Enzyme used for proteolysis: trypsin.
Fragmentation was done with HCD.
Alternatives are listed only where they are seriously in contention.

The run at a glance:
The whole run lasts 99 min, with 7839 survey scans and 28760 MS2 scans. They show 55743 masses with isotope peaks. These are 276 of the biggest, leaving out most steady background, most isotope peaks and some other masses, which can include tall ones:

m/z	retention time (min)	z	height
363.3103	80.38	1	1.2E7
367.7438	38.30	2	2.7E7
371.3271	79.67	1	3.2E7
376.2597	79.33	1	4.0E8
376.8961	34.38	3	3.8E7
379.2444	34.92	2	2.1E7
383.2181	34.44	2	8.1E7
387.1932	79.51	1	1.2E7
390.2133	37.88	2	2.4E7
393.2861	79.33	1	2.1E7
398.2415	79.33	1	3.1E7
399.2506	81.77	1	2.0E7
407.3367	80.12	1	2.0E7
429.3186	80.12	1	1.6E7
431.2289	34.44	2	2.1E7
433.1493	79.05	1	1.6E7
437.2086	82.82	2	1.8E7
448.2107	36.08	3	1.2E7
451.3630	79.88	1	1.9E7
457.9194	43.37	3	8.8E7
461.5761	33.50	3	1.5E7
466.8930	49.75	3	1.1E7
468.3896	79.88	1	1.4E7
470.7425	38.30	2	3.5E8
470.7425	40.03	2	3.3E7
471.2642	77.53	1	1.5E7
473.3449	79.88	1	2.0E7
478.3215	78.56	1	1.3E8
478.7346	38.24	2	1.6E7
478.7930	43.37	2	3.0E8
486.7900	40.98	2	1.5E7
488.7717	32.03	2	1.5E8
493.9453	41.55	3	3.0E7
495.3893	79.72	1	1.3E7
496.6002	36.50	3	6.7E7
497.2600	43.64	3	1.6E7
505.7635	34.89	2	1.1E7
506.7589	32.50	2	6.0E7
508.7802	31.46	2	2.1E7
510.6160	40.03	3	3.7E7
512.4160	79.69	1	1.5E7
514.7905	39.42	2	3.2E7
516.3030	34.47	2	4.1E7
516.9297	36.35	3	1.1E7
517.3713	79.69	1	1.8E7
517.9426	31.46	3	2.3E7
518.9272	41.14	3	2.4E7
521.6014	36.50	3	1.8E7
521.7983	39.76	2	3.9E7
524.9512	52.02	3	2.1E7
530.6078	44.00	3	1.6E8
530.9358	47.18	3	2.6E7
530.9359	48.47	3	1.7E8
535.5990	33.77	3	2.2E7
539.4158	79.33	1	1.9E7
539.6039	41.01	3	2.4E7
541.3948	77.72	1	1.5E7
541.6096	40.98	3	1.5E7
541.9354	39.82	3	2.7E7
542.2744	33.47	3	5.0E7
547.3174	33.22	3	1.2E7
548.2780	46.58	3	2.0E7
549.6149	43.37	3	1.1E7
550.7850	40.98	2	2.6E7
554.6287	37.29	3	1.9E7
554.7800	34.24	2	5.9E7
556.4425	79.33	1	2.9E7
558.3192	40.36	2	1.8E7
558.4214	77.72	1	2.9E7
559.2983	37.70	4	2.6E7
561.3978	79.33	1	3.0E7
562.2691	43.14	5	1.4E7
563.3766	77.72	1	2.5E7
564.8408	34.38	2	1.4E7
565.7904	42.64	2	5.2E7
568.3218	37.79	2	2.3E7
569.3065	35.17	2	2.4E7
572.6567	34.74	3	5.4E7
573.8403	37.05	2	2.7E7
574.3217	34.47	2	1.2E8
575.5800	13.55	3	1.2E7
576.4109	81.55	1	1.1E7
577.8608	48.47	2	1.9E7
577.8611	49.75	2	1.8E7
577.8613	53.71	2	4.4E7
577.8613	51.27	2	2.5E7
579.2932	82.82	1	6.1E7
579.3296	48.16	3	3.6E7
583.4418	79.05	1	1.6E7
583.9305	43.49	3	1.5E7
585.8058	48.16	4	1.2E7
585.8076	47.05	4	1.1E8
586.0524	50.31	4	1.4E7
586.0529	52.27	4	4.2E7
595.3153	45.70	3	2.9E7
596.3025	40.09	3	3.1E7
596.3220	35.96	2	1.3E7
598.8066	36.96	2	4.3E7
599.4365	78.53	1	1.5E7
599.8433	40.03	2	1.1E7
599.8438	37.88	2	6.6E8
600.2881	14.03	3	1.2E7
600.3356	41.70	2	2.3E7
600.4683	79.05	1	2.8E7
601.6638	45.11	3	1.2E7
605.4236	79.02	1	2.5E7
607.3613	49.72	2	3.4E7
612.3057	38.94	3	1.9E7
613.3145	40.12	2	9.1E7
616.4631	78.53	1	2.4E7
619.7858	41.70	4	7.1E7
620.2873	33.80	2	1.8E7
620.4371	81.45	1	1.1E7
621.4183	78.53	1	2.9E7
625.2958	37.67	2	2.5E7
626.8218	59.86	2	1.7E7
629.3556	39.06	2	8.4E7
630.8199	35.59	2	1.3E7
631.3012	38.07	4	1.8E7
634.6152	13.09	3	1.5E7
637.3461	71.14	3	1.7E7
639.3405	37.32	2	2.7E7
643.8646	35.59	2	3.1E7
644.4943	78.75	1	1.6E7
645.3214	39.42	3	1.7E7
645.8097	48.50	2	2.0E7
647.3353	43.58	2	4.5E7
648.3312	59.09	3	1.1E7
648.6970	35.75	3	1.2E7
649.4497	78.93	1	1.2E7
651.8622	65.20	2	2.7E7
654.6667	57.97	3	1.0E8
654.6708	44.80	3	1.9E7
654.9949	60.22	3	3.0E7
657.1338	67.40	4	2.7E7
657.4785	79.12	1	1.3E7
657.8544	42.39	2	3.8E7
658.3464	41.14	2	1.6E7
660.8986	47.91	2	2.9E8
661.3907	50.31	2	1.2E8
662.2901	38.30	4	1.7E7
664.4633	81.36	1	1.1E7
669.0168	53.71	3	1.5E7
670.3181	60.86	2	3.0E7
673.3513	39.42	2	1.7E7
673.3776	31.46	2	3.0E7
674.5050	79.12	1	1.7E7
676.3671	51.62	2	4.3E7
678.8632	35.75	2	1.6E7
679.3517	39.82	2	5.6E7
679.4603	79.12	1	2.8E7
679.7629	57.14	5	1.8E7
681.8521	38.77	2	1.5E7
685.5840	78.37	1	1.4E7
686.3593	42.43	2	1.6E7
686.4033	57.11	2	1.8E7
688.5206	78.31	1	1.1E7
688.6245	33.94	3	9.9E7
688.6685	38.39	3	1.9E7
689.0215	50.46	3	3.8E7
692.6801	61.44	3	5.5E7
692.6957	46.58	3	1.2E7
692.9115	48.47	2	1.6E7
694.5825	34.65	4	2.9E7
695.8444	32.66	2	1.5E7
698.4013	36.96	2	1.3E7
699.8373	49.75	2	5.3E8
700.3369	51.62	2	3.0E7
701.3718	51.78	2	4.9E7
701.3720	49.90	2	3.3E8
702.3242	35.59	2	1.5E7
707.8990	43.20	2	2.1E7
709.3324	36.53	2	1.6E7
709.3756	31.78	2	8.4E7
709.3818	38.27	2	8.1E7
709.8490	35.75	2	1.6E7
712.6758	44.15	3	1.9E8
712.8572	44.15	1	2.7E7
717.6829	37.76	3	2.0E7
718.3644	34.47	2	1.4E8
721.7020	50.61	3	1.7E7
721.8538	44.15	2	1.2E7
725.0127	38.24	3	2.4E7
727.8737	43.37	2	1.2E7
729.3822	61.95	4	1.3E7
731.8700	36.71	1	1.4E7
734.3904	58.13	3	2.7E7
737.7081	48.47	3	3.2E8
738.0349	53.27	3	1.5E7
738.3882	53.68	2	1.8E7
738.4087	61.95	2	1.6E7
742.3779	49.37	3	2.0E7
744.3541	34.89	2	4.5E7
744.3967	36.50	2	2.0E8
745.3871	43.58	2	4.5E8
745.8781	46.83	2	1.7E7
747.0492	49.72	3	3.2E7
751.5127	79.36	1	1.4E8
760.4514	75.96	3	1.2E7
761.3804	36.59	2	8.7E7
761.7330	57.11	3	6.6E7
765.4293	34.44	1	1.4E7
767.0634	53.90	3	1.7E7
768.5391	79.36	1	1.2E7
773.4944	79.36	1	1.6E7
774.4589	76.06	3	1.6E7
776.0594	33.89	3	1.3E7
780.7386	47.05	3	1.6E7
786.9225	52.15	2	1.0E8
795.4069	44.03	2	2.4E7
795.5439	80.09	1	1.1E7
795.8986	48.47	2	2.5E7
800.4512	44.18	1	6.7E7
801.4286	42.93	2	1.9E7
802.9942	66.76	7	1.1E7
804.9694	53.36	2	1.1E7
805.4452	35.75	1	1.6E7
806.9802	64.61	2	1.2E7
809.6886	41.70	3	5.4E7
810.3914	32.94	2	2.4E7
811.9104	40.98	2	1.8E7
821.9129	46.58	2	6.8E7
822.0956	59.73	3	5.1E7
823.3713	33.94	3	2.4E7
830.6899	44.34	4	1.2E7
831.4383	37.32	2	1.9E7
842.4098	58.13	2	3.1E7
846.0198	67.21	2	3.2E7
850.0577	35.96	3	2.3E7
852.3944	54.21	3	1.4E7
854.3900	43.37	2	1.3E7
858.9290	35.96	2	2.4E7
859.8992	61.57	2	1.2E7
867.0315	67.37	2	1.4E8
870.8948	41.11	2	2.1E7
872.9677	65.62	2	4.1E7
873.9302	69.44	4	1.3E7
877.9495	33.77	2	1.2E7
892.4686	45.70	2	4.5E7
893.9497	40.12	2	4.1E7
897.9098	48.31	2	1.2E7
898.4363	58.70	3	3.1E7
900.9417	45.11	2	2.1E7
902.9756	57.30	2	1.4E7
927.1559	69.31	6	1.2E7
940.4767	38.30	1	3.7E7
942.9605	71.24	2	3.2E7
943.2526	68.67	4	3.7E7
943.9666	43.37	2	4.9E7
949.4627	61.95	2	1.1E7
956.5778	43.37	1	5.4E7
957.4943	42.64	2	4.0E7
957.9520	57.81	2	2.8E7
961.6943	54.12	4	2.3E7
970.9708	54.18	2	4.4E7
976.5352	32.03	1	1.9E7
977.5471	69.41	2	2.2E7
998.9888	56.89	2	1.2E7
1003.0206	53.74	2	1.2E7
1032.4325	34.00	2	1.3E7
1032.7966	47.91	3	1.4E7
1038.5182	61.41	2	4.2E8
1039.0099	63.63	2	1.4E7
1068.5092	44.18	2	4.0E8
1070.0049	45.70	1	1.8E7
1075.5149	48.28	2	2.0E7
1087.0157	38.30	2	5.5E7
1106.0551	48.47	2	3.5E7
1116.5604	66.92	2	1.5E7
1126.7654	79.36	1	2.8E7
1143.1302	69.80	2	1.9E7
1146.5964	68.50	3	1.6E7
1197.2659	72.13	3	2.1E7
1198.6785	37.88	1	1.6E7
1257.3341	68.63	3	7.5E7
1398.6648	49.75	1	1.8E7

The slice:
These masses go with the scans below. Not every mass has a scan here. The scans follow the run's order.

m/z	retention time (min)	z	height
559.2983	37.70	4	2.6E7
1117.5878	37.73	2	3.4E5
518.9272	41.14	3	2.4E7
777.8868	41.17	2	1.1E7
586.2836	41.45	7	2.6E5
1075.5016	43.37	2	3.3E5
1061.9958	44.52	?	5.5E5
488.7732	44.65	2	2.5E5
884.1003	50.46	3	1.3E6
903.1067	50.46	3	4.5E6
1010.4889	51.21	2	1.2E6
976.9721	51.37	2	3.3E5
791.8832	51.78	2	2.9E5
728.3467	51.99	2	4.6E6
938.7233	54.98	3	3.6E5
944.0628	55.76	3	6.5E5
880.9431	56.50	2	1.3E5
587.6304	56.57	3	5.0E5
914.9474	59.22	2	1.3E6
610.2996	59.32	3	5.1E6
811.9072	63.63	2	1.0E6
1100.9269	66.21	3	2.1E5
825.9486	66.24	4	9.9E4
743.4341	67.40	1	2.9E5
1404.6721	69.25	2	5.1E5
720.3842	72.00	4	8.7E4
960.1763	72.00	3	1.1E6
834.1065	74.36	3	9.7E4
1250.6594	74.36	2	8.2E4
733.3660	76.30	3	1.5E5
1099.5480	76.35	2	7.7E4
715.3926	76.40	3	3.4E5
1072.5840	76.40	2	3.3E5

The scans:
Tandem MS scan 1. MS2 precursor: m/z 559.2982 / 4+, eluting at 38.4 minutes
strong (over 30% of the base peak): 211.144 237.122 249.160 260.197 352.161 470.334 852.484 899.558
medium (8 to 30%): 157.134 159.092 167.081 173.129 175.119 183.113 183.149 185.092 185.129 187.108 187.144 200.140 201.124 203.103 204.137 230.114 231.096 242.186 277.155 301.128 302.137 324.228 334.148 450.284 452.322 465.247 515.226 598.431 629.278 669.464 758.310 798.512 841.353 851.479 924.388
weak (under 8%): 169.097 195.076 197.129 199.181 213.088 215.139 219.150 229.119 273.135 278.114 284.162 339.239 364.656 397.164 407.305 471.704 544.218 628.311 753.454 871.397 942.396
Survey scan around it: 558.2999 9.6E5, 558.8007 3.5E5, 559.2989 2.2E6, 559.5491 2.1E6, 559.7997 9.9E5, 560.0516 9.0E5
Candidate: YIDVHYNETTVTEAKPLLK
Confidence in the match: 99%
Peak assignments:
187.144,y3++
242.186,y2-H2O+
249.160,a2+
260.197,y2+
277.155,b2+
302.137,int(TEA)
324.228,int(PLL)
339.239,int(KPL)
352.161,int(DVH)
450.284,y8++
452.322,y4-H2O+
465.247,int(IDVH)
470.334,y4+
515.226,int(DVHY)
544.218,int(HYNE)
598.431,y5+
628.311,b5+
669.464,y6+
798.512,y7+
899.558,y8+

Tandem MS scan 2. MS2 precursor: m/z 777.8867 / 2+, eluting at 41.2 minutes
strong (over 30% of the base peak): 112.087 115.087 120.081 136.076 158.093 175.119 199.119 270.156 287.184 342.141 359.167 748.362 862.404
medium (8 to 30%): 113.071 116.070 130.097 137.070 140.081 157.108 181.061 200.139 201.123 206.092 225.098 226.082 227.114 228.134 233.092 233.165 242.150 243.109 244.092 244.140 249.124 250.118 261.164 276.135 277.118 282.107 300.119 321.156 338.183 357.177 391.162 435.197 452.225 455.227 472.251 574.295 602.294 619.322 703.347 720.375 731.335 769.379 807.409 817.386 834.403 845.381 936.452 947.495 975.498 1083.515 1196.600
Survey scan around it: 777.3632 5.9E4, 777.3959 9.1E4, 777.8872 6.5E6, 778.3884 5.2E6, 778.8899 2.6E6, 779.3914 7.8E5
Candidate: RSDLFENLQNYR
Confidence in the match: 99%
Peak assignments:
112.087,imm(R-NH3)
120.081,imm(F)
136.076,imm(Y)
157.108,y1-H2O+
158.093,y1-NH3+
175.119,y1+
200.139,int(NL-CO)
226.082,int(EN-H2O)
227.114,b2-NH3+
228.134,int(NL)
242.150,int(LQ)
243.109,int(QN)
244.092,int(EN)
244.140,b2+
249.124,int(FE-CO)
277.118,int(FE)
321.156,y2-NH3+
338.183,y2+
342.141,b3-NH3+
357.177,int(ENL)
359.167,b3+
391.162,int(FEN)
435.197,y3-NH3+
452.225,y3+
455.227,b4-NH3+
472.251,b4+
602.294,b5-NH3+
619.322,b5+
731.335,b6-NH3+
748.362,b6+
769.379,prec-NH3++
807.409,y6+
845.381,b7-NH3+
862.404,b7+
936.452,y7+
1083.515,y8+
1196.600,y9+

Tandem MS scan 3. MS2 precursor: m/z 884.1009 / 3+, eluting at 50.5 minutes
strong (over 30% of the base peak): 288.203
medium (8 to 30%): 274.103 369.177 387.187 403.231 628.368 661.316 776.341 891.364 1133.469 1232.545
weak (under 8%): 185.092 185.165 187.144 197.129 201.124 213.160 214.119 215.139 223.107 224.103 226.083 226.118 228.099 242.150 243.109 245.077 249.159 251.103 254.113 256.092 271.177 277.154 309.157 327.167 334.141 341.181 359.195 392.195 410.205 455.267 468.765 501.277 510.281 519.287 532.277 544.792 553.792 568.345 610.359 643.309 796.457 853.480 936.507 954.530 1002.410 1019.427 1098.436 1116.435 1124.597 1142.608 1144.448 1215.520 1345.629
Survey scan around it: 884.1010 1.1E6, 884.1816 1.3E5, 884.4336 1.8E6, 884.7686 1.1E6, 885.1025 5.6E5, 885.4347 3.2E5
Candidate: GDTIKIPAGTTSYLVNQDDEEDLR
Confidence in the match: 50%
Also possible: GDTIKLPAGTTSYLVNQDDEEDLR, 50%
These differ only by I and L, which have the same mass.
Peak assignments (top candidate):
185.165,int(LV-CO)
187.144,int(TI-CO)
197.129,int(TI-H2O)
213.160,int(LV)
214.119,int(VN)
215.139,int(TI)
223.107,int(SY-CO)
226.118,int(PAG)
243.109,int(NQ)
245.077,int(DE)
249.159,int(YL-CO)
251.103,int(SY)
256.092,b3-H2O+
271.177,y2-NH3+
274.103,b3+
277.154,int(YL)
288.203,y2+
327.167,int(PAGT)
359.195,a4+
369.177,b4-H2O+
387.187,b4+
403.231,y3+
468.765,b10-H2O++
519.287,b11-H2O++
532.277,y4+
610.359,b6-H2O+
628.368,b6+
643.309,y5-H2O+
661.316,y5+
776.341,y6+
796.457,b8+
853.480,b9+
891.364,y7+
936.507,b10-H2O+
954.530,b10+
1002.410,y8-NH3+
1019.427,y8+
1116.435,y9-NH3+
1124.597,b12-H2O+
1133.469,y9+
1142.608,b12+
1215.520,y10-NH3+
1232.545,y10+
1345.629,y11+

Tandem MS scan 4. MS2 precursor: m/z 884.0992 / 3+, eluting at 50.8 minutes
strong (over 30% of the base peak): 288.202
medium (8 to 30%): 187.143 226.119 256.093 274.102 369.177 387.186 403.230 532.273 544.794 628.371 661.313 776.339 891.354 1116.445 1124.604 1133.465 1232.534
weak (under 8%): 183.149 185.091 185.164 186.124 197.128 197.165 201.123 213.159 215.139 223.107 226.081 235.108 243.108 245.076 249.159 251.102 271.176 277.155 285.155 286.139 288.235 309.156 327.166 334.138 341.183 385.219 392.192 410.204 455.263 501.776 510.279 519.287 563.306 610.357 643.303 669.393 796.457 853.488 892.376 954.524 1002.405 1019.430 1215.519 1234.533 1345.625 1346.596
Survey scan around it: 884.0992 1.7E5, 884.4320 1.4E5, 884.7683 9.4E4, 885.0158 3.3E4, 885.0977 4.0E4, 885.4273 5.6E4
Candidate: GDTIKIPAGTTSYLVNQDDEEDLR
Confidence in the match: 50%
Also possible: GDTIKLPAGTTSYLVNQDDEEDLR, 50%
These differ only by I and L, which have the same mass.
Peak assignments (top candidate):
185.164,int(LV-CO)
187.143,int(TI-CO)
197.128,int(TI-H2O)
213.159,int(LV)
215.139,int(TI)
223.107,int(SY-CO)
226.119,int(PAG)
243.108,int(NQ)
245.076,int(DE)
249.159,int(YL-CO)
251.102,int(SY)
256.093,b3-H2O+
271.176,y2-NH3+
274.102,b3+
277.155,int(YL)
288.202,y2+
327.166,int(PAGT)
369.177,b4-H2O+
385.219,y3-H2O+
387.186,b4+
403.230,y3+
455.263,int(LVNQ)
519.287,b11-H2O++
532.273,y4+
610.357,b6-H2O+
628.371,b6+
643.303,y5-H2O+
661.313,y5+
776.339,y6+
796.457,b8+
853.488,b9+
891.354,y7+
954.524,b10+
1002.405,y8-NH3+
1019.430,y8+
1116.445,y9-NH3+
1124.604,b12-H2O+
1133.465,y9+
1215.519,y10-NH3+
1232.534,y10+
1345.625,y11+

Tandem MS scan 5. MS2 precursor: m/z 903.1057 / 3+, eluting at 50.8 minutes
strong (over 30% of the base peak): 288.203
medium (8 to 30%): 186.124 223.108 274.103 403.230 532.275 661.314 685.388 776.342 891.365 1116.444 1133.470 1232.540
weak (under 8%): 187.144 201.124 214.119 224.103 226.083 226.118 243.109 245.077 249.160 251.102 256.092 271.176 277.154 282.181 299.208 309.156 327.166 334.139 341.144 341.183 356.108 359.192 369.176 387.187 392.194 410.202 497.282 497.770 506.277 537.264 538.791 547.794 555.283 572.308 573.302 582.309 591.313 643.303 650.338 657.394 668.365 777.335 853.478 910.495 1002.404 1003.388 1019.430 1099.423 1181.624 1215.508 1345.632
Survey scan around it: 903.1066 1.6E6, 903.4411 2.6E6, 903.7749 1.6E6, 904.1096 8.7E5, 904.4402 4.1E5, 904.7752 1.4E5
Candidate: GDTIK(cam)IPAGTTSYLVNQDDEEDLR
Confidence in the match: 45%
Also possible: GDTIK(cam)LPAGTTSYLVNQDDEEDLR, 45%
These differ only by I and L, which have the same mass.
Peak assignments (top candidate):
186.124,int(VN-CO)
214.119,int(VN)
223.108,int(SY-CO)
226.118,int(PAG)
243.109,int(NQ)
245.077,int(DE)
249.160,int(YL-CO)
251.102,int(SY)
256.092,b3-H2O+
271.176,y2-NH3+
274.103,b3+
277.154,int(YL)
282.181,int(IPA)
288.203,y2+
299.208,int(IK(cam))
327.166,int(PAGT)
359.192,a4+
369.176,b4-H2O+
387.187,b4+
403.230,y3+
506.277,b10++
532.275,y4+
547.794,b11-H2O++
555.283,b5-NH3+
572.308,b5+
591.313,b12-H2O++
643.303,y5-H2O+
657.394,a6+
661.314,y5+
668.365,b6-NH3+
685.388,b6+
776.342,y6+
853.478,b8+
891.365,y7+
910.495,b9+
1002.404,y8-NH3+
1019.430,y8+
1116.444,y9-NH3+
1133.470,y9+
1181.624,b12-H2O+
1215.508,y10-NH3+
1232.540,y10+
1345.632,y11+

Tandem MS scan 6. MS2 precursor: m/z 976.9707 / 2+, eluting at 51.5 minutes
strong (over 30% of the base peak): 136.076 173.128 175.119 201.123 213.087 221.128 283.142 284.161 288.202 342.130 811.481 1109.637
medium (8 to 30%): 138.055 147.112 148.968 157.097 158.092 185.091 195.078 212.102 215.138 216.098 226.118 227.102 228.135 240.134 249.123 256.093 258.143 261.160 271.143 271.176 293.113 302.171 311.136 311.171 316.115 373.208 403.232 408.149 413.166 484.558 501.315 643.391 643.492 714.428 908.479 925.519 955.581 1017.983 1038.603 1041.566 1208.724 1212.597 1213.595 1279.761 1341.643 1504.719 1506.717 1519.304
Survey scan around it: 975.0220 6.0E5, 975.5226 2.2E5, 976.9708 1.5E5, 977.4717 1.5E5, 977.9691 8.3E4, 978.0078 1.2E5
Candidate: SITFYEGDDNPNVNVLR
Confidence in the match: 99%
Peak assignments:
136.076,imm(Y)
158.092,y1-NH3+
173.128,a2+
175.119,y1+
201.123,b2+
212.102,int(NP)
215.138,int(IT)
221.128,int(TF-CO)
249.123,int(TF)
271.176,y2-NH3+
283.142,int(FY-CO)
284.161,b3-H2O+
288.202,y2+
293.113,int(YE)
302.171,b3+
311.136,int(FY)
311.171,int(PNV)
501.315,y4+
714.428,y6+
811.481,y7+
925.519,y8+
1212.597,y11+
1341.643,y12+
1504.719,y13+

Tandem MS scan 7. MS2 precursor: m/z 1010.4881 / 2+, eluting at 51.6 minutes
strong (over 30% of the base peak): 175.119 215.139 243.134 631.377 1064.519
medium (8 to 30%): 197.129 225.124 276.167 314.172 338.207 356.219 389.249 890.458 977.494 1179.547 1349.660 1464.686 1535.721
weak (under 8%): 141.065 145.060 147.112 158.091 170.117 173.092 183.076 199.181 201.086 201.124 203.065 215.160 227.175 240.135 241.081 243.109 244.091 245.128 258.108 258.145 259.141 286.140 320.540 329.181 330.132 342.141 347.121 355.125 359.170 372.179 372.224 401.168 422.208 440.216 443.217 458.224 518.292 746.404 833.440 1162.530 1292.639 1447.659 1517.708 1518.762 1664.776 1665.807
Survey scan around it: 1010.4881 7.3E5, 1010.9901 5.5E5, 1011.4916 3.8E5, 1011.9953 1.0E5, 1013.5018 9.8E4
Candidate: none found

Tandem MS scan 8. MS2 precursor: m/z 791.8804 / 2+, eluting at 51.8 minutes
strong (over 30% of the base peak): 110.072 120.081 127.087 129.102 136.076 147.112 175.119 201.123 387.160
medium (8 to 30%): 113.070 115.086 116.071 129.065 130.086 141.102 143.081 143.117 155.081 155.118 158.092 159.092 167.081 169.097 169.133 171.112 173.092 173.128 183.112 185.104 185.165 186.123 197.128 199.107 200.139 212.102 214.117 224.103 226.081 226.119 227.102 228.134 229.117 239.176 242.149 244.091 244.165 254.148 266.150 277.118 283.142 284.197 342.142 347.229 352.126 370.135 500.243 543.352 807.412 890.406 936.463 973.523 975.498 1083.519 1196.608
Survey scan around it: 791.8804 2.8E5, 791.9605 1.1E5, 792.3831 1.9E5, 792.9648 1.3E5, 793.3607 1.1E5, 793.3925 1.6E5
Against scan 2, this peptide measures about 27.99 Da heavier. Recurring here: that scan's y1+, y6+, y7+, y8+ and y9+. Moved by the same mass: that scan's b3+ to 387.160, b4+ to 500.243, b7+ to 890.406.
Candidate: (fo)-RSDLFENLQNYR
Confidence in the match: 90%
Peak assignments:
120.081,imm(F)
136.076,imm(Y)
158.092,y1-NH3+
175.119,y1+
185.104,b1+
370.135,b3-NH3+
387.160,b3+
500.243,b4+
807.412,y6+
890.406,b7+
936.463,y7+
1083.519,y8+
1196.608,y9+

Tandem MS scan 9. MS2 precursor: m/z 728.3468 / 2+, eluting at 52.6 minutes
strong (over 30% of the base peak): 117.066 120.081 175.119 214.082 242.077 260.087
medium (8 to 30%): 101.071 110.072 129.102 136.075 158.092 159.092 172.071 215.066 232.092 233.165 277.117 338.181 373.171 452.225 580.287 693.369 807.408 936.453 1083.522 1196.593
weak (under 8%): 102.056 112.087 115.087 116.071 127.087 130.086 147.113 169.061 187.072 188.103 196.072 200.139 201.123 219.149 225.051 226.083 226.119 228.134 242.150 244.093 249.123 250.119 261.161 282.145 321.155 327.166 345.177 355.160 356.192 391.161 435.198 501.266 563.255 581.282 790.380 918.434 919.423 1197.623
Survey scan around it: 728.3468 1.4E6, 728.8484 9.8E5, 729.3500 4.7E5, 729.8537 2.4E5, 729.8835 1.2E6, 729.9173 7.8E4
Candidate: LQDYERFQDNK
Confidence in the match: 70%
Peak assignments:
101.071,imm(Q)
102.056,imm(E)
112.087,imm(R-NH3)
120.081,imm(F)
129.102,y1-H2O+
130.086,y1-NH3+
136.075,imm(Y)
147.113,y1+
242.150,b2+
391.161,int(FQD)
790.380,y6-NH3+
807.408,y6+
918.434,y7-H2O+
919.423,y7-NH3+
936.453,y7+

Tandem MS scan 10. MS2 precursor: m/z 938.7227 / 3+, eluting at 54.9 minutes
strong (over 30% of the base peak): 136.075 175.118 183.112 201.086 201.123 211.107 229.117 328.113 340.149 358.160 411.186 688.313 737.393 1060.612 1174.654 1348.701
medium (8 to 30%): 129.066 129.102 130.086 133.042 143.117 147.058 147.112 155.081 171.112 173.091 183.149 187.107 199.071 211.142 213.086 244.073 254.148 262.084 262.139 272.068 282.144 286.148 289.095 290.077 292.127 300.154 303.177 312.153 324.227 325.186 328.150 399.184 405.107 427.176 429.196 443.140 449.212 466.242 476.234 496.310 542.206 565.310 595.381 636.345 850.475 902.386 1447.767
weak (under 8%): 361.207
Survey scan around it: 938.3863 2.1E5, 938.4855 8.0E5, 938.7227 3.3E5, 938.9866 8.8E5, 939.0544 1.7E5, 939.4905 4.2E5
Candidate: EGYTGFHAGPFDVEC(cam)EDVDPDDVDK isolated at M+1
Confidence in the match: 50%
Also possible: EGYTGFHAGPFNVMC(cam)EDVDPDDVDK, 5%
The fragments do not clearly separate these candidates.
Peak assignments (top candidate):
129.102,y1-H2O+
130.086,y1-NH3+
133.042,imm(C(cam))
136.075,imm(Y)
147.112,y1+
262.139,y2+
361.207,y3+
476.234,y4+
688.313,y6+

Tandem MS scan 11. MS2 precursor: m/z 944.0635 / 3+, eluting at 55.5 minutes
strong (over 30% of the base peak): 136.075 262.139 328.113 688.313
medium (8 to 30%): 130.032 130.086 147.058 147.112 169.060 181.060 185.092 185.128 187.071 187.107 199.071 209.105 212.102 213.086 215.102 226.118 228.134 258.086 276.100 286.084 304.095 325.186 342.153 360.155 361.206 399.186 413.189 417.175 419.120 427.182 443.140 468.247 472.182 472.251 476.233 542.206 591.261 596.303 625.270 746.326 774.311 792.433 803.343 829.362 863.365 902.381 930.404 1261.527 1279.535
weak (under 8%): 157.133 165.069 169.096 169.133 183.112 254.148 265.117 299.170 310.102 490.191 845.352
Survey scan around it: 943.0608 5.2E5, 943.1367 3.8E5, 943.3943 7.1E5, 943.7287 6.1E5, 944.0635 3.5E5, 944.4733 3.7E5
Candidate: EGYTGFHAGPFNVM(ox)C(cam)EDVDPDDVDK
Confidence in the match: 90%
Peak assignments:
130.086,y1-NH3+
136.075,imm(Y)
147.112,y1+
169.060,b2-H2O+
187.071,b2+
226.118,int(AGP)
262.139,y2+
328.113,int(DPD)
342.153,int(GFH)
361.206,y3+
413.189,int(GFHA)
427.182,int(DVDP)
443.140,int(DPDD)
476.233,y4+
490.191,b5-H2O+
542.206,int(PDDVD)
591.261,y5+
688.313,y6+
774.311,b7-H2O+
803.343,y7+
845.352,b8-H2O+
863.365,b8+
902.381,b9-H2O+
1261.527,b12-NH3+

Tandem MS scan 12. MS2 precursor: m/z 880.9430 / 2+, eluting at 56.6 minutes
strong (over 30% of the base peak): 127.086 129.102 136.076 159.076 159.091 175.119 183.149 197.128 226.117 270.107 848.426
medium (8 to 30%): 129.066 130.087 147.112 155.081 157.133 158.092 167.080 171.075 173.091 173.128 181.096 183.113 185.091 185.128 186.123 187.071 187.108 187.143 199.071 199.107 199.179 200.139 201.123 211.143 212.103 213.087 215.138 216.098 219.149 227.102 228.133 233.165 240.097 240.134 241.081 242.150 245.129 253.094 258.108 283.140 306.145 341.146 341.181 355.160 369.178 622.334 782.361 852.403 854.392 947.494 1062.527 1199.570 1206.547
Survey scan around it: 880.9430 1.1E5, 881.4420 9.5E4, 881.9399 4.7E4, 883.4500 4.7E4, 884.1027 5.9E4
Candidate: GFPLFHDVPENVSFR
Confidence in the match: 90%
Peak assignments:
158.092,y1-NH3+
175.119,y1+
622.334,y5+
848.426,y7+
947.494,y8+
1062.527,y9+
1199.570,y10+

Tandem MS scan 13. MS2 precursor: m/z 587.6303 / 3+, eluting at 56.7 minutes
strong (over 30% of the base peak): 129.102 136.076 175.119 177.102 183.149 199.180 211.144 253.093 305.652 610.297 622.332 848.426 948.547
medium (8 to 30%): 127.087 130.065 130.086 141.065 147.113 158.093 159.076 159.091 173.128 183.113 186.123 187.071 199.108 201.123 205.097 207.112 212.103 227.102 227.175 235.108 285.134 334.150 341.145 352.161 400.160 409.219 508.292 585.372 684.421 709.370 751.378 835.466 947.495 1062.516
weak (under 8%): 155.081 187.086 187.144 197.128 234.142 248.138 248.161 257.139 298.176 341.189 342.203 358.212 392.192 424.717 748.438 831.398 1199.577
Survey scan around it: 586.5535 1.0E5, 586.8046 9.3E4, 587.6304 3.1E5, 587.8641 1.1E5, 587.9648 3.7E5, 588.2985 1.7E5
Same neutral mass as scan 12, in a different charge state and at about the same time. Recurring here: scan 12's y1+, y5+, y7+, y8+, y9+ and y10+.
Candidate: GFPLFHDVPENVSFR
Confidence in the match: 99%
Peak assignments:
158.093,y1-NH3+
175.119,y1+
177.102,a2+
187.086,b2-H2O+
205.097,b2+
341.145,int(PEN)
352.161,int(HDV)
358.212,int(FPL)
392.192,y3-NH3+
400.160,int(FHD)
409.219,y3+
424.717,y7++
508.292,y4+
610.297,int(PLFHD)
622.332,y5+
709.370,int(PLFHDV)
751.378,y6+
831.398,y7-NH3+
848.426,y7+
947.495,y8+
1062.516,y9+
1199.577,y10+
Likely also present: LIISYPSLLR/2 at m/z 587.86, with b2+ 227.175, y5+ 585.372, y6+ 748.438, y7+ 835.466, y8+ 948.547

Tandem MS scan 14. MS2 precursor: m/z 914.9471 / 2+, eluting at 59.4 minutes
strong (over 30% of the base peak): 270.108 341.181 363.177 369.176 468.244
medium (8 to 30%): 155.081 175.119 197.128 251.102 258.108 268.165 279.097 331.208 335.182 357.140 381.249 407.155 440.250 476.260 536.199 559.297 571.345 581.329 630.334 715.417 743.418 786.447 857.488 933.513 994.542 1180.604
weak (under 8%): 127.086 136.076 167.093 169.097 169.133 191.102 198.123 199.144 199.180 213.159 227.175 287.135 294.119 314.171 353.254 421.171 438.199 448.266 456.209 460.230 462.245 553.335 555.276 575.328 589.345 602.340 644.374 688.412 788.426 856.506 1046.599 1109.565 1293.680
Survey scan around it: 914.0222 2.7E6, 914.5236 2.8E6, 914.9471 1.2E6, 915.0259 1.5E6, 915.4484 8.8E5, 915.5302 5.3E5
Candidate: DYQEIADHAAAALEGVR
Confidence in the match: 99%
Peak assignments:
136.076,imm(Y)
175.119,y1+
251.102,a2+
279.097,b2+
331.208,y3+
407.155,b3+
536.199,b4+
644.374,y6+
715.417,y7+
786.447,y8+
857.488,y9+
994.542,y10+
1109.565,y11+
1180.604,y12+
1293.680,y13+

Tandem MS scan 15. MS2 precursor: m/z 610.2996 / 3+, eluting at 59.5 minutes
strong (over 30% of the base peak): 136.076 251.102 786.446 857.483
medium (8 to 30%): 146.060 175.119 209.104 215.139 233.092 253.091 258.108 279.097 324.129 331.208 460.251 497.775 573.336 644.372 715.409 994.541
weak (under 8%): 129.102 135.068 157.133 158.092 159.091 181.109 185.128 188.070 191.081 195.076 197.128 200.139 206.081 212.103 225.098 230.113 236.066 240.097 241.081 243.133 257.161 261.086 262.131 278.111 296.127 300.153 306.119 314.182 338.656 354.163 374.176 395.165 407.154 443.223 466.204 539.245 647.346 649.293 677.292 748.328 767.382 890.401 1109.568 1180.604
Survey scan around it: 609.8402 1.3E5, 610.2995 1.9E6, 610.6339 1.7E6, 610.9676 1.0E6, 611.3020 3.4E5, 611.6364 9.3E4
The same neutral mass as scan 14, in a different charge state and at about the same time. Shared peaks include scan 14's y3+, y6+, y7+, y8+, y9+, y10+, y11+ and y12+.
Candidate: DYQEIADHAAAALEGVR
Confidence in the match: 99%
Peak assignments:
136.076,imm(Y)
157.133,int(IA-CO)
158.092,y1-NH3+
175.119,y1+
181.109,int(HA-CO)
185.128,int(IA)
209.104,int(HA)
215.139,int(EI-CO)
225.098,int(DH-CO)
230.113,int(QE-CO)
240.097,int(QE-H2O)
243.133,int(EI)
251.102,a2+
253.091,int(DH)
257.161,y2-NH3+
258.108,int(QE)
261.086,b2-H2O+
279.097,b2+
300.153,int(IAD)
314.182,y3-NH3+
324.129,int(ADH)
331.208,y3+
395.165,int(ADHA)
407.154,b3+
443.223,y4-NH3+
460.251,y4+
497.775,y10++
573.336,y5+
644.372,y6+
647.346,y13++
715.409,y7+
767.382,y15-NH3++
786.446,y8+
857.483,y9+
994.541,y10+
1109.568,y11+
1180.604,y12+

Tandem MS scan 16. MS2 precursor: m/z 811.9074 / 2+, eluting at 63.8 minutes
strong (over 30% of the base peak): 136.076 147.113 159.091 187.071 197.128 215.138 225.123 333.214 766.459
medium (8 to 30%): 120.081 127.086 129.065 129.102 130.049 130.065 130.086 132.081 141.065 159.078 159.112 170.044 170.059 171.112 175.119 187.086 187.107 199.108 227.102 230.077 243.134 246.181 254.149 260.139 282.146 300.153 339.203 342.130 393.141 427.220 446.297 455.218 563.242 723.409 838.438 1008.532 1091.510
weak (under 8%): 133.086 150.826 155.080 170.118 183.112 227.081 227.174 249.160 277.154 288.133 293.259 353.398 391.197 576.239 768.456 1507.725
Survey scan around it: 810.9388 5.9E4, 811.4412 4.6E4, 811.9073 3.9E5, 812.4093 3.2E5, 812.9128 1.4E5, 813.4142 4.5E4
Candidate: ELGEWGLDNYLSVK
Confidence in the match: 99%
Peak assignments:
129.102,y1-H2O+
130.086,y1-NH3+
136.076,imm(Y)
147.113,y1+
159.078,int(GE-CO)
159.091,imm(W)
159.112,int(SV-CO)
171.112,int(LG)
187.071,int(GE)
187.107,int(SV)
215.138,a2+
225.123,b2-H2O+
230.077,int(DN)
243.134,b2+
246.181,y2+
249.160,int(YL-CO)
277.154,int(YL)
282.146,b3-H2O+
300.153,b3+
333.214,y3+
391.197,int(NYL)
393.141,int(DNY)
446.297,y4+
723.409,y6+
838.438,y7+
1008.532,y9+

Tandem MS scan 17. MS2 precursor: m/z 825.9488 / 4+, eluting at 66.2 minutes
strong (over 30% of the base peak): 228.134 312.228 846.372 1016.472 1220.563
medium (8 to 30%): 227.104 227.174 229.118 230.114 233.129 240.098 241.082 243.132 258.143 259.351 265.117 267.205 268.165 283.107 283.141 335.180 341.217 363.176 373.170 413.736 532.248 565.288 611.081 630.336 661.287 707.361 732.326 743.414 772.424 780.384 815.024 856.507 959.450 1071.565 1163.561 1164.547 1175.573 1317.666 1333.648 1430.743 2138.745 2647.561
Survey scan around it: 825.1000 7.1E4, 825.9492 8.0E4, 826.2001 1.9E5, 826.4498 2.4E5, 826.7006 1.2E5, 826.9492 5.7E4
Candidate: VVIIPAGHPVAITASSNLNLLGFGINAENNER
Confidence in the match: 90%
Peak assignments:
227.174,int(II)
228.134,int(NL)
268.165,int(PVA)
312.228,b3+
341.217,int(LNL)
363.176,int(PAGH)
532.248,y4+
661.287,y5+
732.326,y6+
846.372,y7+
959.450,y8+
1016.472,y9+
1220.563,y11+
1317.666,y25-NH3++
1333.648,y12+

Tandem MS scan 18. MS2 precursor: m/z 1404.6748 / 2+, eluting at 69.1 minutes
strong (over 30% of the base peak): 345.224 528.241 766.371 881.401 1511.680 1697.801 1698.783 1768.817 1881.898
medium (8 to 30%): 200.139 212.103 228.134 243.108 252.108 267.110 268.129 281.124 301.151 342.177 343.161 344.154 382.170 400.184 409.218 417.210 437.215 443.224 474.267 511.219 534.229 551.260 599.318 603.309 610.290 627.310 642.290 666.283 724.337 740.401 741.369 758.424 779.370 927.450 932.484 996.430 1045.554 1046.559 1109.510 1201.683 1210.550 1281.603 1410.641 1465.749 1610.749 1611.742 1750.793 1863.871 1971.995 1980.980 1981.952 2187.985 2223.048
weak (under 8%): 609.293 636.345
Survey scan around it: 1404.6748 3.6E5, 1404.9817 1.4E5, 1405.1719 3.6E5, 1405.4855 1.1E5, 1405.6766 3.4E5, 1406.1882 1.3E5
Candidate: SVNPSTNQVIASVTEATLDDYEEGLR
Confidence in the match: 99%
Peak assignments:
200.139,int(QV-CO)
212.103,int(NP)
228.134,int(QV)
243.108,int(NQ)
301.151,b3+
342.177,int(NQV)
344.154,int(TNQ)
345.224,y3+
400.184,int(NPST)
443.224,int(TNQV)
474.267,y4+
528.241,int(PSTNQ)
603.309,y5+
627.310,int(PSTNQV)
766.371,y6+
881.401,y7+
927.450,b9+
996.430,y8+
1109.510,y9+
1210.550,y10+
1281.603,y11+
1410.641,y12+
1511.680,y13+
1610.749,y14+
1611.742,y14+ 13C
1697.801,y15+
1750.793,y16-H2O+
1768.817,y16+
1863.871,y17-H2O+
1881.898,y17+
1980.980,y18+
2223.048,y20+

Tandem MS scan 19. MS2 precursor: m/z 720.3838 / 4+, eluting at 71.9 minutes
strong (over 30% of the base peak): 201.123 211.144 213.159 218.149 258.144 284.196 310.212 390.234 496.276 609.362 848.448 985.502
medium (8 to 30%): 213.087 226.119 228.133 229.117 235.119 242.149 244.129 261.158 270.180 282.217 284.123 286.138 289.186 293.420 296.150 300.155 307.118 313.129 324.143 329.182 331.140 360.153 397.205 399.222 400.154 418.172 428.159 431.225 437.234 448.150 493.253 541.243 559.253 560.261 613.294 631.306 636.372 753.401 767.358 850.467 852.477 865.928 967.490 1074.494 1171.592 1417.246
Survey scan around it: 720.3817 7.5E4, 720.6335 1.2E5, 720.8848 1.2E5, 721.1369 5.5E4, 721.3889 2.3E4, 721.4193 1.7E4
Candidate: VIGEPIVSGLALDGSWLWHPDFVTAAK
Confidence in the match: 99%
Peak assignments:
201.123,y2-NH3+
213.159,b2+
218.149,y2+
226.119,int(VSG-H2O)
242.149,int(GLA)
244.129,int(VSG)
258.144,int(SGL)
270.180,b3+
284.123,int(GEP)
286.138,int(LDG)
289.186,y3+
300.155,int(IGE)
310.212,int(PIV)
313.129,int(GSW-H2O)
329.182,int(SGLA)
331.140,int(GSW)
360.153,int(PDF)
390.234,y4+
397.205,int(IGEP)
399.222,b4+
493.253,y9++
496.276,b5+
609.362,b6+
631.306,int(PDFVTA)
636.372,y6+
848.448,y8+
852.477,b9+
967.490,y9-H2O+
985.502,y9+
1171.592,y10+

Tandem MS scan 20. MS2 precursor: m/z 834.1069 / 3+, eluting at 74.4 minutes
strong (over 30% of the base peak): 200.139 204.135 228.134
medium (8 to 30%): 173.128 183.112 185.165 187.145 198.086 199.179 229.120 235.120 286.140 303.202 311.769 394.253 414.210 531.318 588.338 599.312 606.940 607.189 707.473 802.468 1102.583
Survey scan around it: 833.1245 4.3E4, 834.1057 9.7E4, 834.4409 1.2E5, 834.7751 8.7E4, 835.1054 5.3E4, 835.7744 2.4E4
Candidate: NIWANNLESSLNTLQTLGDIVGK
Confidence in the match: 90%
Peak assignments:
200.139,a2+
204.135,y2+
228.134,b2+
229.120,int(DI)
286.140,int(LGD)
303.202,y3+
414.210,b3+
531.318,y5+
588.338,y6+
802.468,y8+

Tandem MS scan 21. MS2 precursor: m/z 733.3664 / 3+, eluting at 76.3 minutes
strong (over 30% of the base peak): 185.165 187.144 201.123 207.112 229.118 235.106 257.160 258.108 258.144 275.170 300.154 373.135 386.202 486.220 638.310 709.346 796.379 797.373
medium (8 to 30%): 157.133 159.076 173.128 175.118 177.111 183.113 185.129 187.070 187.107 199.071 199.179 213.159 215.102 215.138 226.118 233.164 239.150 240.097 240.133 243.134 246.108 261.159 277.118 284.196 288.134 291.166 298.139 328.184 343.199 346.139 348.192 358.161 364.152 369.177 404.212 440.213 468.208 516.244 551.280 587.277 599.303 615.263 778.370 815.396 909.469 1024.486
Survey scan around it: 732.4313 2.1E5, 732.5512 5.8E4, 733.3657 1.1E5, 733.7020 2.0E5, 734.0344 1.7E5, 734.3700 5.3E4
Candidate: IDAADLESFLVDISASFEQK
Confidence in the match: 99%
Peak assignments:
159.076,int(SA)
185.165,int(LV-CO)
187.070,int(DA)
187.107,int(VD-CO)
201.123,a2+
207.112,int(SF-CO)
213.159,int(LV)
215.102,int(VD)
215.138,int(LE-CO)
229.118,b2+
233.164,int(FL-CO)
235.106,int(SF)
240.097,int(EQ-H2O)
243.134,int(LE)
246.108,int(SAS)
257.160,y2-H2O+
258.108,int(EQ)
258.144,y2-NH3+
261.159,int(FL)
275.170,y2+
277.118,int(FE)
300.154,b3+
328.184,int(LVD)
348.192,int(SFL)
358.161,int(DLE)
373.135,int(DAAD)
386.202,y3-H2O+
404.212,y3+
468.208,b5-H2O+
486.220,b5+
551.280,y4+
599.303,b6+
638.310,y5+
709.346,y6+
778.370,y7-H2O+
796.379,y7+
797.373,b8-H2O+
909.469,y8+
1024.486,y9+

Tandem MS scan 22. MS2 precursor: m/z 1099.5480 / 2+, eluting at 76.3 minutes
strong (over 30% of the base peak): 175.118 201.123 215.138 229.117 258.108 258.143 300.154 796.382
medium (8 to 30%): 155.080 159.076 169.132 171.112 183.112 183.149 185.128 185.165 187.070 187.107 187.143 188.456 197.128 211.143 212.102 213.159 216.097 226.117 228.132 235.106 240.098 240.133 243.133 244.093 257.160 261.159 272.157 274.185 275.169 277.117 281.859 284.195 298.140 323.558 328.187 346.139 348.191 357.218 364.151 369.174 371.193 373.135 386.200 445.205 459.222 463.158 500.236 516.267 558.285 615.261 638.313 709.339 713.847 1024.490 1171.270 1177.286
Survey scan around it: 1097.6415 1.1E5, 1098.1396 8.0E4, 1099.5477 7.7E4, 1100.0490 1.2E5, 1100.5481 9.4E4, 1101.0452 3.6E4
Same neutral mass as scan 21, at another charge and at about the same time. Shared peaks include scan 21's b2+, b3+, y2+, y5+, y6+, y7+ and y9+.
Candidate: IDAADLESFLVDISASFEQK
Confidence in the match: 90%
Peak assignments:
201.123,a2+
229.117,b2+
257.160,y2-H2O+
258.108,int(DAA)
258.143,y2-NH3+
272.157,a3+
275.169,y2+
300.154,b3+
328.187,int(LVD)
346.139,int(ESF-H2O)
348.191,int(SFL)
364.151,int(ESF)
371.193,b4+
373.135,int(DAAD)
386.200,y3-H2O+
638.313,y5+
709.339,y6+
796.382,y7+
1024.490,y9+

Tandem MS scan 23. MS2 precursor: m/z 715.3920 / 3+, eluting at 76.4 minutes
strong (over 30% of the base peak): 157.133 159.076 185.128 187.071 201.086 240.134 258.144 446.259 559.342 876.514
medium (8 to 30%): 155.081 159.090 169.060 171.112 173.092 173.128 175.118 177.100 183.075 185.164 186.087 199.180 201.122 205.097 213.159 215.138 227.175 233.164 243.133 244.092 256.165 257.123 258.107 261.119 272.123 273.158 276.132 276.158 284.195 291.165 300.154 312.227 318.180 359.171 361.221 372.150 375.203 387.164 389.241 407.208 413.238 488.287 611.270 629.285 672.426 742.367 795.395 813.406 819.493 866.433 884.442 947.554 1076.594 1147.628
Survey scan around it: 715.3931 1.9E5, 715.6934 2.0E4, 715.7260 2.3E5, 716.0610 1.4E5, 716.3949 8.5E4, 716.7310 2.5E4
Candidate: DAGQGSLLAALAEAGFLIGLEK
Confidence in the match: 99%
Peak assignments:
157.133,int(LA-CO)
159.076,a2+
169.060,b2-H2O+
171.112,int(IG)
173.092,int(AE-CO)
173.128,int(SL-CO)
177.100,int(GF-CO)
183.075,int(AE-H2O)
185.128,int(LA)
186.087,int(GQ)
187.071,b2+
199.180,int(LL-CO)
201.086,int(AE)
201.122,int(SL)
205.097,int(GF)
215.138,int(LE-CO)
227.175,int(LL)
243.133,int(LE)
244.092,b3+
256.165,int(LAA)
257.123,int(AGQ)
258.107,int(EAG)
258.144,y2-H2O+
272.123,int(AEA)
276.132,int(AGF)
276.158,y2+
284.195,int(LIG)
300.154,int(GLE)
318.180,int(GFL)
372.150,b4+
389.241,y3+
413.238,int(IGLE)
446.259,y4+
559.342,y5+
611.270,b7-H2O+
629.285,b7+
672.426,y6+
742.367,b8+
795.395,b9-H2O+
813.406,b9+
819.493,y7+
866.433,b10-H2O+
876.514,y8+
884.442,b10+
947.554,y9+
1076.594,y10+
1147.628,y11+

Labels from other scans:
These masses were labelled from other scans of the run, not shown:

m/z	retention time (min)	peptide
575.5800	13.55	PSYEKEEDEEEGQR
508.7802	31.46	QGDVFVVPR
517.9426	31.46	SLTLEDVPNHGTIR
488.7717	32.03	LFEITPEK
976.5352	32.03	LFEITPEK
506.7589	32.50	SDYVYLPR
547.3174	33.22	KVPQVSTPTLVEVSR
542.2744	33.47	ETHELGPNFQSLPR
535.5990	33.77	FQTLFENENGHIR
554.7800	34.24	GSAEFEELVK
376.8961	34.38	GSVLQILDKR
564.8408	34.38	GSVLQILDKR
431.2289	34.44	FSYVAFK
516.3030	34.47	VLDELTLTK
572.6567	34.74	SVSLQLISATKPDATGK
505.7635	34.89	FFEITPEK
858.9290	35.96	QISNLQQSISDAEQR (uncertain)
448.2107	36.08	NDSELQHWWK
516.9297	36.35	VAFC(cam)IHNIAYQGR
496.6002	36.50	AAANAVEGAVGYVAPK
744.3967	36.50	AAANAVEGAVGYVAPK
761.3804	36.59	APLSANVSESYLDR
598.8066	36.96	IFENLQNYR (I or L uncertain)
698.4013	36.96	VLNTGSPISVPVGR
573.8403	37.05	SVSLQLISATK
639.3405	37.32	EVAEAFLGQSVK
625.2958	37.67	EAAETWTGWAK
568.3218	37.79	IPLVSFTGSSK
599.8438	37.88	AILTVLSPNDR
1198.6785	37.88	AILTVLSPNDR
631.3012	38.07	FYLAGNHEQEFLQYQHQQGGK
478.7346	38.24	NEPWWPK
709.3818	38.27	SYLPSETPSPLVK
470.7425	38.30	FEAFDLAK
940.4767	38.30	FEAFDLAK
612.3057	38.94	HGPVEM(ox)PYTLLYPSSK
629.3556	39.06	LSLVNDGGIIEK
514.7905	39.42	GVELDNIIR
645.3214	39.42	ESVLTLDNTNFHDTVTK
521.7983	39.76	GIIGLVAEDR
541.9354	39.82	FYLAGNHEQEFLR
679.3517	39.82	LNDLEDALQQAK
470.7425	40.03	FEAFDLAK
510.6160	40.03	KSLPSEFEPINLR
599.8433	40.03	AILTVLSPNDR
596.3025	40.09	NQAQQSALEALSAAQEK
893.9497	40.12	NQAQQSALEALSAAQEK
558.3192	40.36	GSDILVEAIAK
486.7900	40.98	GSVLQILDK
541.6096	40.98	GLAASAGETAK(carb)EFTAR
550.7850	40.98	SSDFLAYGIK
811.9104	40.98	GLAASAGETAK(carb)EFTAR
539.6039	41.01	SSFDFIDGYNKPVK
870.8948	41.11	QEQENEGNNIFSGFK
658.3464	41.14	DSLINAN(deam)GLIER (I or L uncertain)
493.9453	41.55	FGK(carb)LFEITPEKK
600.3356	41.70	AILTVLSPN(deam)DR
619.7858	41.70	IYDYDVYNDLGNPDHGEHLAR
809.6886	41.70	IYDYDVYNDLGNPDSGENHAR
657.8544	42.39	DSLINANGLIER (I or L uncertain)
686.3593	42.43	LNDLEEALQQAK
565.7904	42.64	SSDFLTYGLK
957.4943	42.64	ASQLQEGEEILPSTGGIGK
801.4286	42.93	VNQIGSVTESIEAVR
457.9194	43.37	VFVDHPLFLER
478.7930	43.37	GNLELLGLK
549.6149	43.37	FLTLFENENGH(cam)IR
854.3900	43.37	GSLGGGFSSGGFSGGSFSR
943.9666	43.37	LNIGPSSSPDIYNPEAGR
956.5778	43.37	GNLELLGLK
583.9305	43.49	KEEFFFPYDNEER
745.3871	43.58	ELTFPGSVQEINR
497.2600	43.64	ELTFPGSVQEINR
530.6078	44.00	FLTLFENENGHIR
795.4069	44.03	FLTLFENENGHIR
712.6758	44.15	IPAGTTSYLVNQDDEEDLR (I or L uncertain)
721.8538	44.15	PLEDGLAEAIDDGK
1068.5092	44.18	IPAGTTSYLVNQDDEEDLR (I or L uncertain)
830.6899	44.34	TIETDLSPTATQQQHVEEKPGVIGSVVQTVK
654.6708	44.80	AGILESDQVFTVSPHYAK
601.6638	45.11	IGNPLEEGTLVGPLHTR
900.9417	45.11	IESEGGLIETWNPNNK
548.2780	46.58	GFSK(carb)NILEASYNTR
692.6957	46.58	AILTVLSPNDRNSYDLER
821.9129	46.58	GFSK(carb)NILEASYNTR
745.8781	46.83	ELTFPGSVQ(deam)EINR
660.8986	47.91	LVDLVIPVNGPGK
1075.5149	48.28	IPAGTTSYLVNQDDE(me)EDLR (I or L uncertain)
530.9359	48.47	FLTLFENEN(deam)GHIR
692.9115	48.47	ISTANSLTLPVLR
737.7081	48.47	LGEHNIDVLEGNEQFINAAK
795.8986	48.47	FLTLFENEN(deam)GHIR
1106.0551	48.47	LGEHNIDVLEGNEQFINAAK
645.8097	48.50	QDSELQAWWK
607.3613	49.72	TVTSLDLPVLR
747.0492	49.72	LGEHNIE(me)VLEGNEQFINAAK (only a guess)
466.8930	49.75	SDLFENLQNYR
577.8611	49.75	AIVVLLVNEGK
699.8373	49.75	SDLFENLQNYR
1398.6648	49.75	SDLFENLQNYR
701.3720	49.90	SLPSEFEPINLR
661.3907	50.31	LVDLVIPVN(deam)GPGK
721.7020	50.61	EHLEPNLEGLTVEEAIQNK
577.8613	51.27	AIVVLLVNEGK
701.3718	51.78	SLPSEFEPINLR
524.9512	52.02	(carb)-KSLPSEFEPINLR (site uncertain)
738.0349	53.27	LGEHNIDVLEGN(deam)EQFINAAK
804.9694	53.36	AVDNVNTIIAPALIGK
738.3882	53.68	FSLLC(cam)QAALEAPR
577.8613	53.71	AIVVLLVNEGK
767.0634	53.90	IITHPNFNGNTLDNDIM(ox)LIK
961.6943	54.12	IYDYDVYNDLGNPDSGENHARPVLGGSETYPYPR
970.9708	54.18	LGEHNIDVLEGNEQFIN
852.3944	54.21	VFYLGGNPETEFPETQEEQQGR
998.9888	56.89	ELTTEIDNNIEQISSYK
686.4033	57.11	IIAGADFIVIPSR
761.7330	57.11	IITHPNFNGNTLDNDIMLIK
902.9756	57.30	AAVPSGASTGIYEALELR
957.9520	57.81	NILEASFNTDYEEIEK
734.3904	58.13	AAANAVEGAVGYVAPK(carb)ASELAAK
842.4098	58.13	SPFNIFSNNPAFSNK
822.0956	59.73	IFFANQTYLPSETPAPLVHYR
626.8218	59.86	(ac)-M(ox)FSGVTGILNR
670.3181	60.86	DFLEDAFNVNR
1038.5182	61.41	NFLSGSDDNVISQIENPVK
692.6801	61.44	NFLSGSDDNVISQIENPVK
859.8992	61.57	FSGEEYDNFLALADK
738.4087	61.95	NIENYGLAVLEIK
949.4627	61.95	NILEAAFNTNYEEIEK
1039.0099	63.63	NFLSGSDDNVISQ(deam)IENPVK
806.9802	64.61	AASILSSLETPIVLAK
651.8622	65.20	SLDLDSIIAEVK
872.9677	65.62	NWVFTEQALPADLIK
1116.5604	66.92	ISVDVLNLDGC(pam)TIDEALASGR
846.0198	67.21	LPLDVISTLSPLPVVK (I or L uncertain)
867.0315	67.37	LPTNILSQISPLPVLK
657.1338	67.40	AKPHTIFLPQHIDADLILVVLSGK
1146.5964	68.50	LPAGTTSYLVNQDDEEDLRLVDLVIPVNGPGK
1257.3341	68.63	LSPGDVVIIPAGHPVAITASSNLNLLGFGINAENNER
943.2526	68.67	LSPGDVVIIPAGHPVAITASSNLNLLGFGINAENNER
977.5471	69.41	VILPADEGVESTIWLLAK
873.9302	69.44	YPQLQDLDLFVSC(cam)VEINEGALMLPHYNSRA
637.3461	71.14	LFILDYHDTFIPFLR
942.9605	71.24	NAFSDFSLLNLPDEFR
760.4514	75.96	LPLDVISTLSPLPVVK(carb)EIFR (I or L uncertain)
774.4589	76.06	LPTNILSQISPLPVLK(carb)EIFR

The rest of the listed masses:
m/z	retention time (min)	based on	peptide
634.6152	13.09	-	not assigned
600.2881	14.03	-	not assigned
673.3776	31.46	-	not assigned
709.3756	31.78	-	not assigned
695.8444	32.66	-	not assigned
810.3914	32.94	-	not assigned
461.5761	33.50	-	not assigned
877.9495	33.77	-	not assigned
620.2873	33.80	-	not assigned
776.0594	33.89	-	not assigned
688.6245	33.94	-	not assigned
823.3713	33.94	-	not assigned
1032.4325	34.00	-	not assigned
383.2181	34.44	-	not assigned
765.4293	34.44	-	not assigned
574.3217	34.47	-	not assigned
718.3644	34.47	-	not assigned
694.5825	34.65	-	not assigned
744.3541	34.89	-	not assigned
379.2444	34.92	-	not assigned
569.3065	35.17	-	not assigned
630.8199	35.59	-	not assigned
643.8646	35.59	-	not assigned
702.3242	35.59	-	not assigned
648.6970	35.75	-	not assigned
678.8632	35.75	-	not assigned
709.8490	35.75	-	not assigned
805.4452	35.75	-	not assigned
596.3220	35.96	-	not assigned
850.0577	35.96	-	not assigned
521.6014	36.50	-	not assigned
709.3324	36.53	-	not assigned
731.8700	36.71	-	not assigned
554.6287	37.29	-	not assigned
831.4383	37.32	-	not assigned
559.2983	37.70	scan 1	YIDVHYNETTVTEAKPLLK
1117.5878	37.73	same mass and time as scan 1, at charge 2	YIDVHYNETTVTEAKPLLK
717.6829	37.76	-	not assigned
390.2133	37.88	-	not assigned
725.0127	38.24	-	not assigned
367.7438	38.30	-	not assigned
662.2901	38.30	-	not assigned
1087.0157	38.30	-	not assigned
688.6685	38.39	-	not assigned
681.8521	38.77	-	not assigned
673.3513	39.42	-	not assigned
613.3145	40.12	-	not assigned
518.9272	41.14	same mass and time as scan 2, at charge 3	RSDLFENLQNYR
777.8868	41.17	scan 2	RSDLFENLQNYR
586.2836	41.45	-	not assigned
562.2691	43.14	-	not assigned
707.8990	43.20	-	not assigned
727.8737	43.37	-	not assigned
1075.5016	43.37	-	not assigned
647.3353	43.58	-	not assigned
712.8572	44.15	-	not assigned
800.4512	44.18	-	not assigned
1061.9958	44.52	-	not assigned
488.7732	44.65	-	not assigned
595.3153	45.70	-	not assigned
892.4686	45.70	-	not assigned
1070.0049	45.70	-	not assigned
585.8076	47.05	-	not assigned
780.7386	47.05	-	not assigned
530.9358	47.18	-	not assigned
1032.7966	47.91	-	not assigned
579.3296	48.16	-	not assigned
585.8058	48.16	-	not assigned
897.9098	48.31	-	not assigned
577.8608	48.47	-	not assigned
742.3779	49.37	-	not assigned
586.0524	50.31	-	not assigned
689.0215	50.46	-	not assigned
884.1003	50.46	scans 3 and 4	GDTIKIPAGTTSYLVNQDDEEDLR (I or L uncertain)
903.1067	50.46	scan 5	GDTIK(cam)IPAGTTSYLVNQDDEEDLR (I or L uncertain)
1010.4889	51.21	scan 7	not assigned
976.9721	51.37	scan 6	SITFYEGDDNPNVNVLR
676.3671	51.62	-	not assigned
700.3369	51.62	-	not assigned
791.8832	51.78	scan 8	(fo)-RSDLFENLQNYR
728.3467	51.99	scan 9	LQDYERFQDNK (uncertain)
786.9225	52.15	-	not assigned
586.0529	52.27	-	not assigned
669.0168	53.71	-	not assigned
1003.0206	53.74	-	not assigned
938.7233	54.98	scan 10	EGYTGFHAGPFDVEC(cam)EDVDPDDVDK isolated at M+1 (uncertain)
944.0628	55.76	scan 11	EGYTGFHAGPFNVM(ox)C(cam)EDVDPDDVDK
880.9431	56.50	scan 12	GFPLFHDVPENVSFR
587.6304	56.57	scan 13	GFPLFHDVPENVSFR
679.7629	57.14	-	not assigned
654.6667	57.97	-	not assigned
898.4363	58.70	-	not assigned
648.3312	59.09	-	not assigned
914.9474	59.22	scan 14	DYQEIADHAAAALEGVR
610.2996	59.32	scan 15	DYQEIADHAAAALEGVR
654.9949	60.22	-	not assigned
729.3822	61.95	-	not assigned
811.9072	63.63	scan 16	ELGEWGLDNYLSVK
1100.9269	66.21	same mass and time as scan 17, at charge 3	VVIIPAGHPVAITASSNLNLLGFGINAENNER
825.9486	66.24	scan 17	VVIIPAGHPVAITASSNLNLLGFGINAENNER
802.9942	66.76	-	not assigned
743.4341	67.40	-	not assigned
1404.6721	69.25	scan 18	SVNPSTNQVIASVTEATLDDYEEGLR
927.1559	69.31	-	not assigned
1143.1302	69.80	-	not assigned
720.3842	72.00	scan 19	VIGEPIVSGLALDGSWLWHPDFVTAAK
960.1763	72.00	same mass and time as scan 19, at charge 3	VIGEPIVSGLALDGSWLWHPDFVTAAK
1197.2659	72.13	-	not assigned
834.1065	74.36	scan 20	NIWANNLESSLNTLQTLGDIVGK
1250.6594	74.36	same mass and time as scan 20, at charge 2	NIWANNLESSLNTLQTLGDIVGK
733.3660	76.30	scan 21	IDAADLESFLVDISASFEQK
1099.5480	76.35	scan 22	IDAADLESFLVDISASFEQK
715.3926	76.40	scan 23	DAGQGSLLAALAEAGFLIGLEK
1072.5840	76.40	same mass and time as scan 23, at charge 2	DAGQGSLLAALAEAGFLIGLEK
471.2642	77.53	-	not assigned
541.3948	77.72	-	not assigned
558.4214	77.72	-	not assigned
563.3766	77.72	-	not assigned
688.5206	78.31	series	likely a PEG-type polymer or detergent, in a series 44.026 Da apart in neutral mass
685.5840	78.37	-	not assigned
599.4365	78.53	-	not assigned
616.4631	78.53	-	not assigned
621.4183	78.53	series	likely a PEG-type polymer or detergent, in a series 44.026 Da apart in neutral mass
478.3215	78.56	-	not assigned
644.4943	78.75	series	likely a PEG-type polymer or detergent, in a series 44.026 Da apart in neutral mass
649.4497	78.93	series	likely a PEG-type polymer or detergent, in a series 44.026 Da apart in neutral mass
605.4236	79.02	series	likely a PEG-type polymer or detergent, in a series 44.026 Da apart in neutral mass
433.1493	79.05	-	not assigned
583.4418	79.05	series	likely a PEG-type polymer or detergent, in a series 44.026 Da apart in neutral mass
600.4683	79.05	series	likely a PEG-type polymer or detergent, in a series 44.026 Da apart in neutral mass
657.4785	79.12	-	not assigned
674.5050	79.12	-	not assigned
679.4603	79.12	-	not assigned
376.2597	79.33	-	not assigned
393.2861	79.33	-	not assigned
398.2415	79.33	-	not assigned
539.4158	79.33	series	likely a PEG-type polymer or detergent, in a series 44.026 Da apart in neutral mass
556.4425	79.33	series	likely a PEG-type polymer or detergent, in a series 44.026 Da apart in neutral mass
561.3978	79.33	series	likely a PEG-type polymer or detergent, in a series 44.026 Da apart in neutral mass
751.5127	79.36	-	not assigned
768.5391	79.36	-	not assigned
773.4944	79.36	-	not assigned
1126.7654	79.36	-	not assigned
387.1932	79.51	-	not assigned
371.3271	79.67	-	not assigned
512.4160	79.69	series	likely a PEG-type polymer or detergent, in a series 44.026 Da apart in neutral mass
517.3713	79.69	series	likely a PEG-type polymer or detergent, in a series 44.026 Da apart in neutral mass
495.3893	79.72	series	likely a PEG-type polymer or detergent, in a series 44.026 Da apart in neutral mass
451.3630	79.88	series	likely a PEG-type polymer or detergent, in a series 44.026 Da apart in neutral mass
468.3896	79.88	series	likely a PEG-type polymer or detergent, in a series 44.026 Da apart in neutral mass
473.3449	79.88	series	likely a PEG-type polymer or detergent, in a series 44.026 Da apart in neutral mass
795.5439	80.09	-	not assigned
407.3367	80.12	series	likely a PEG-type polymer or detergent, in a series 44.026 Da apart in neutral mass
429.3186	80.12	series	likely a PEG-type polymer or detergent, in a series 44.026 Da apart in neutral mass
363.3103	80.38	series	likely a PEG-type polymer or detergent, in a series 44.026 Da apart in neutral mass
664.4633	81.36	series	likely a PEG-type polymer or detergent, in a series 44.026 Da apart in neutral mass
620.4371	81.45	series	likely a PEG-type polymer or detergent, in a series 44.026 Da apart in neutral mass
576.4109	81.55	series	likely a PEG-type polymer or detergent, in a series 44.026 Da apart in neutral mass
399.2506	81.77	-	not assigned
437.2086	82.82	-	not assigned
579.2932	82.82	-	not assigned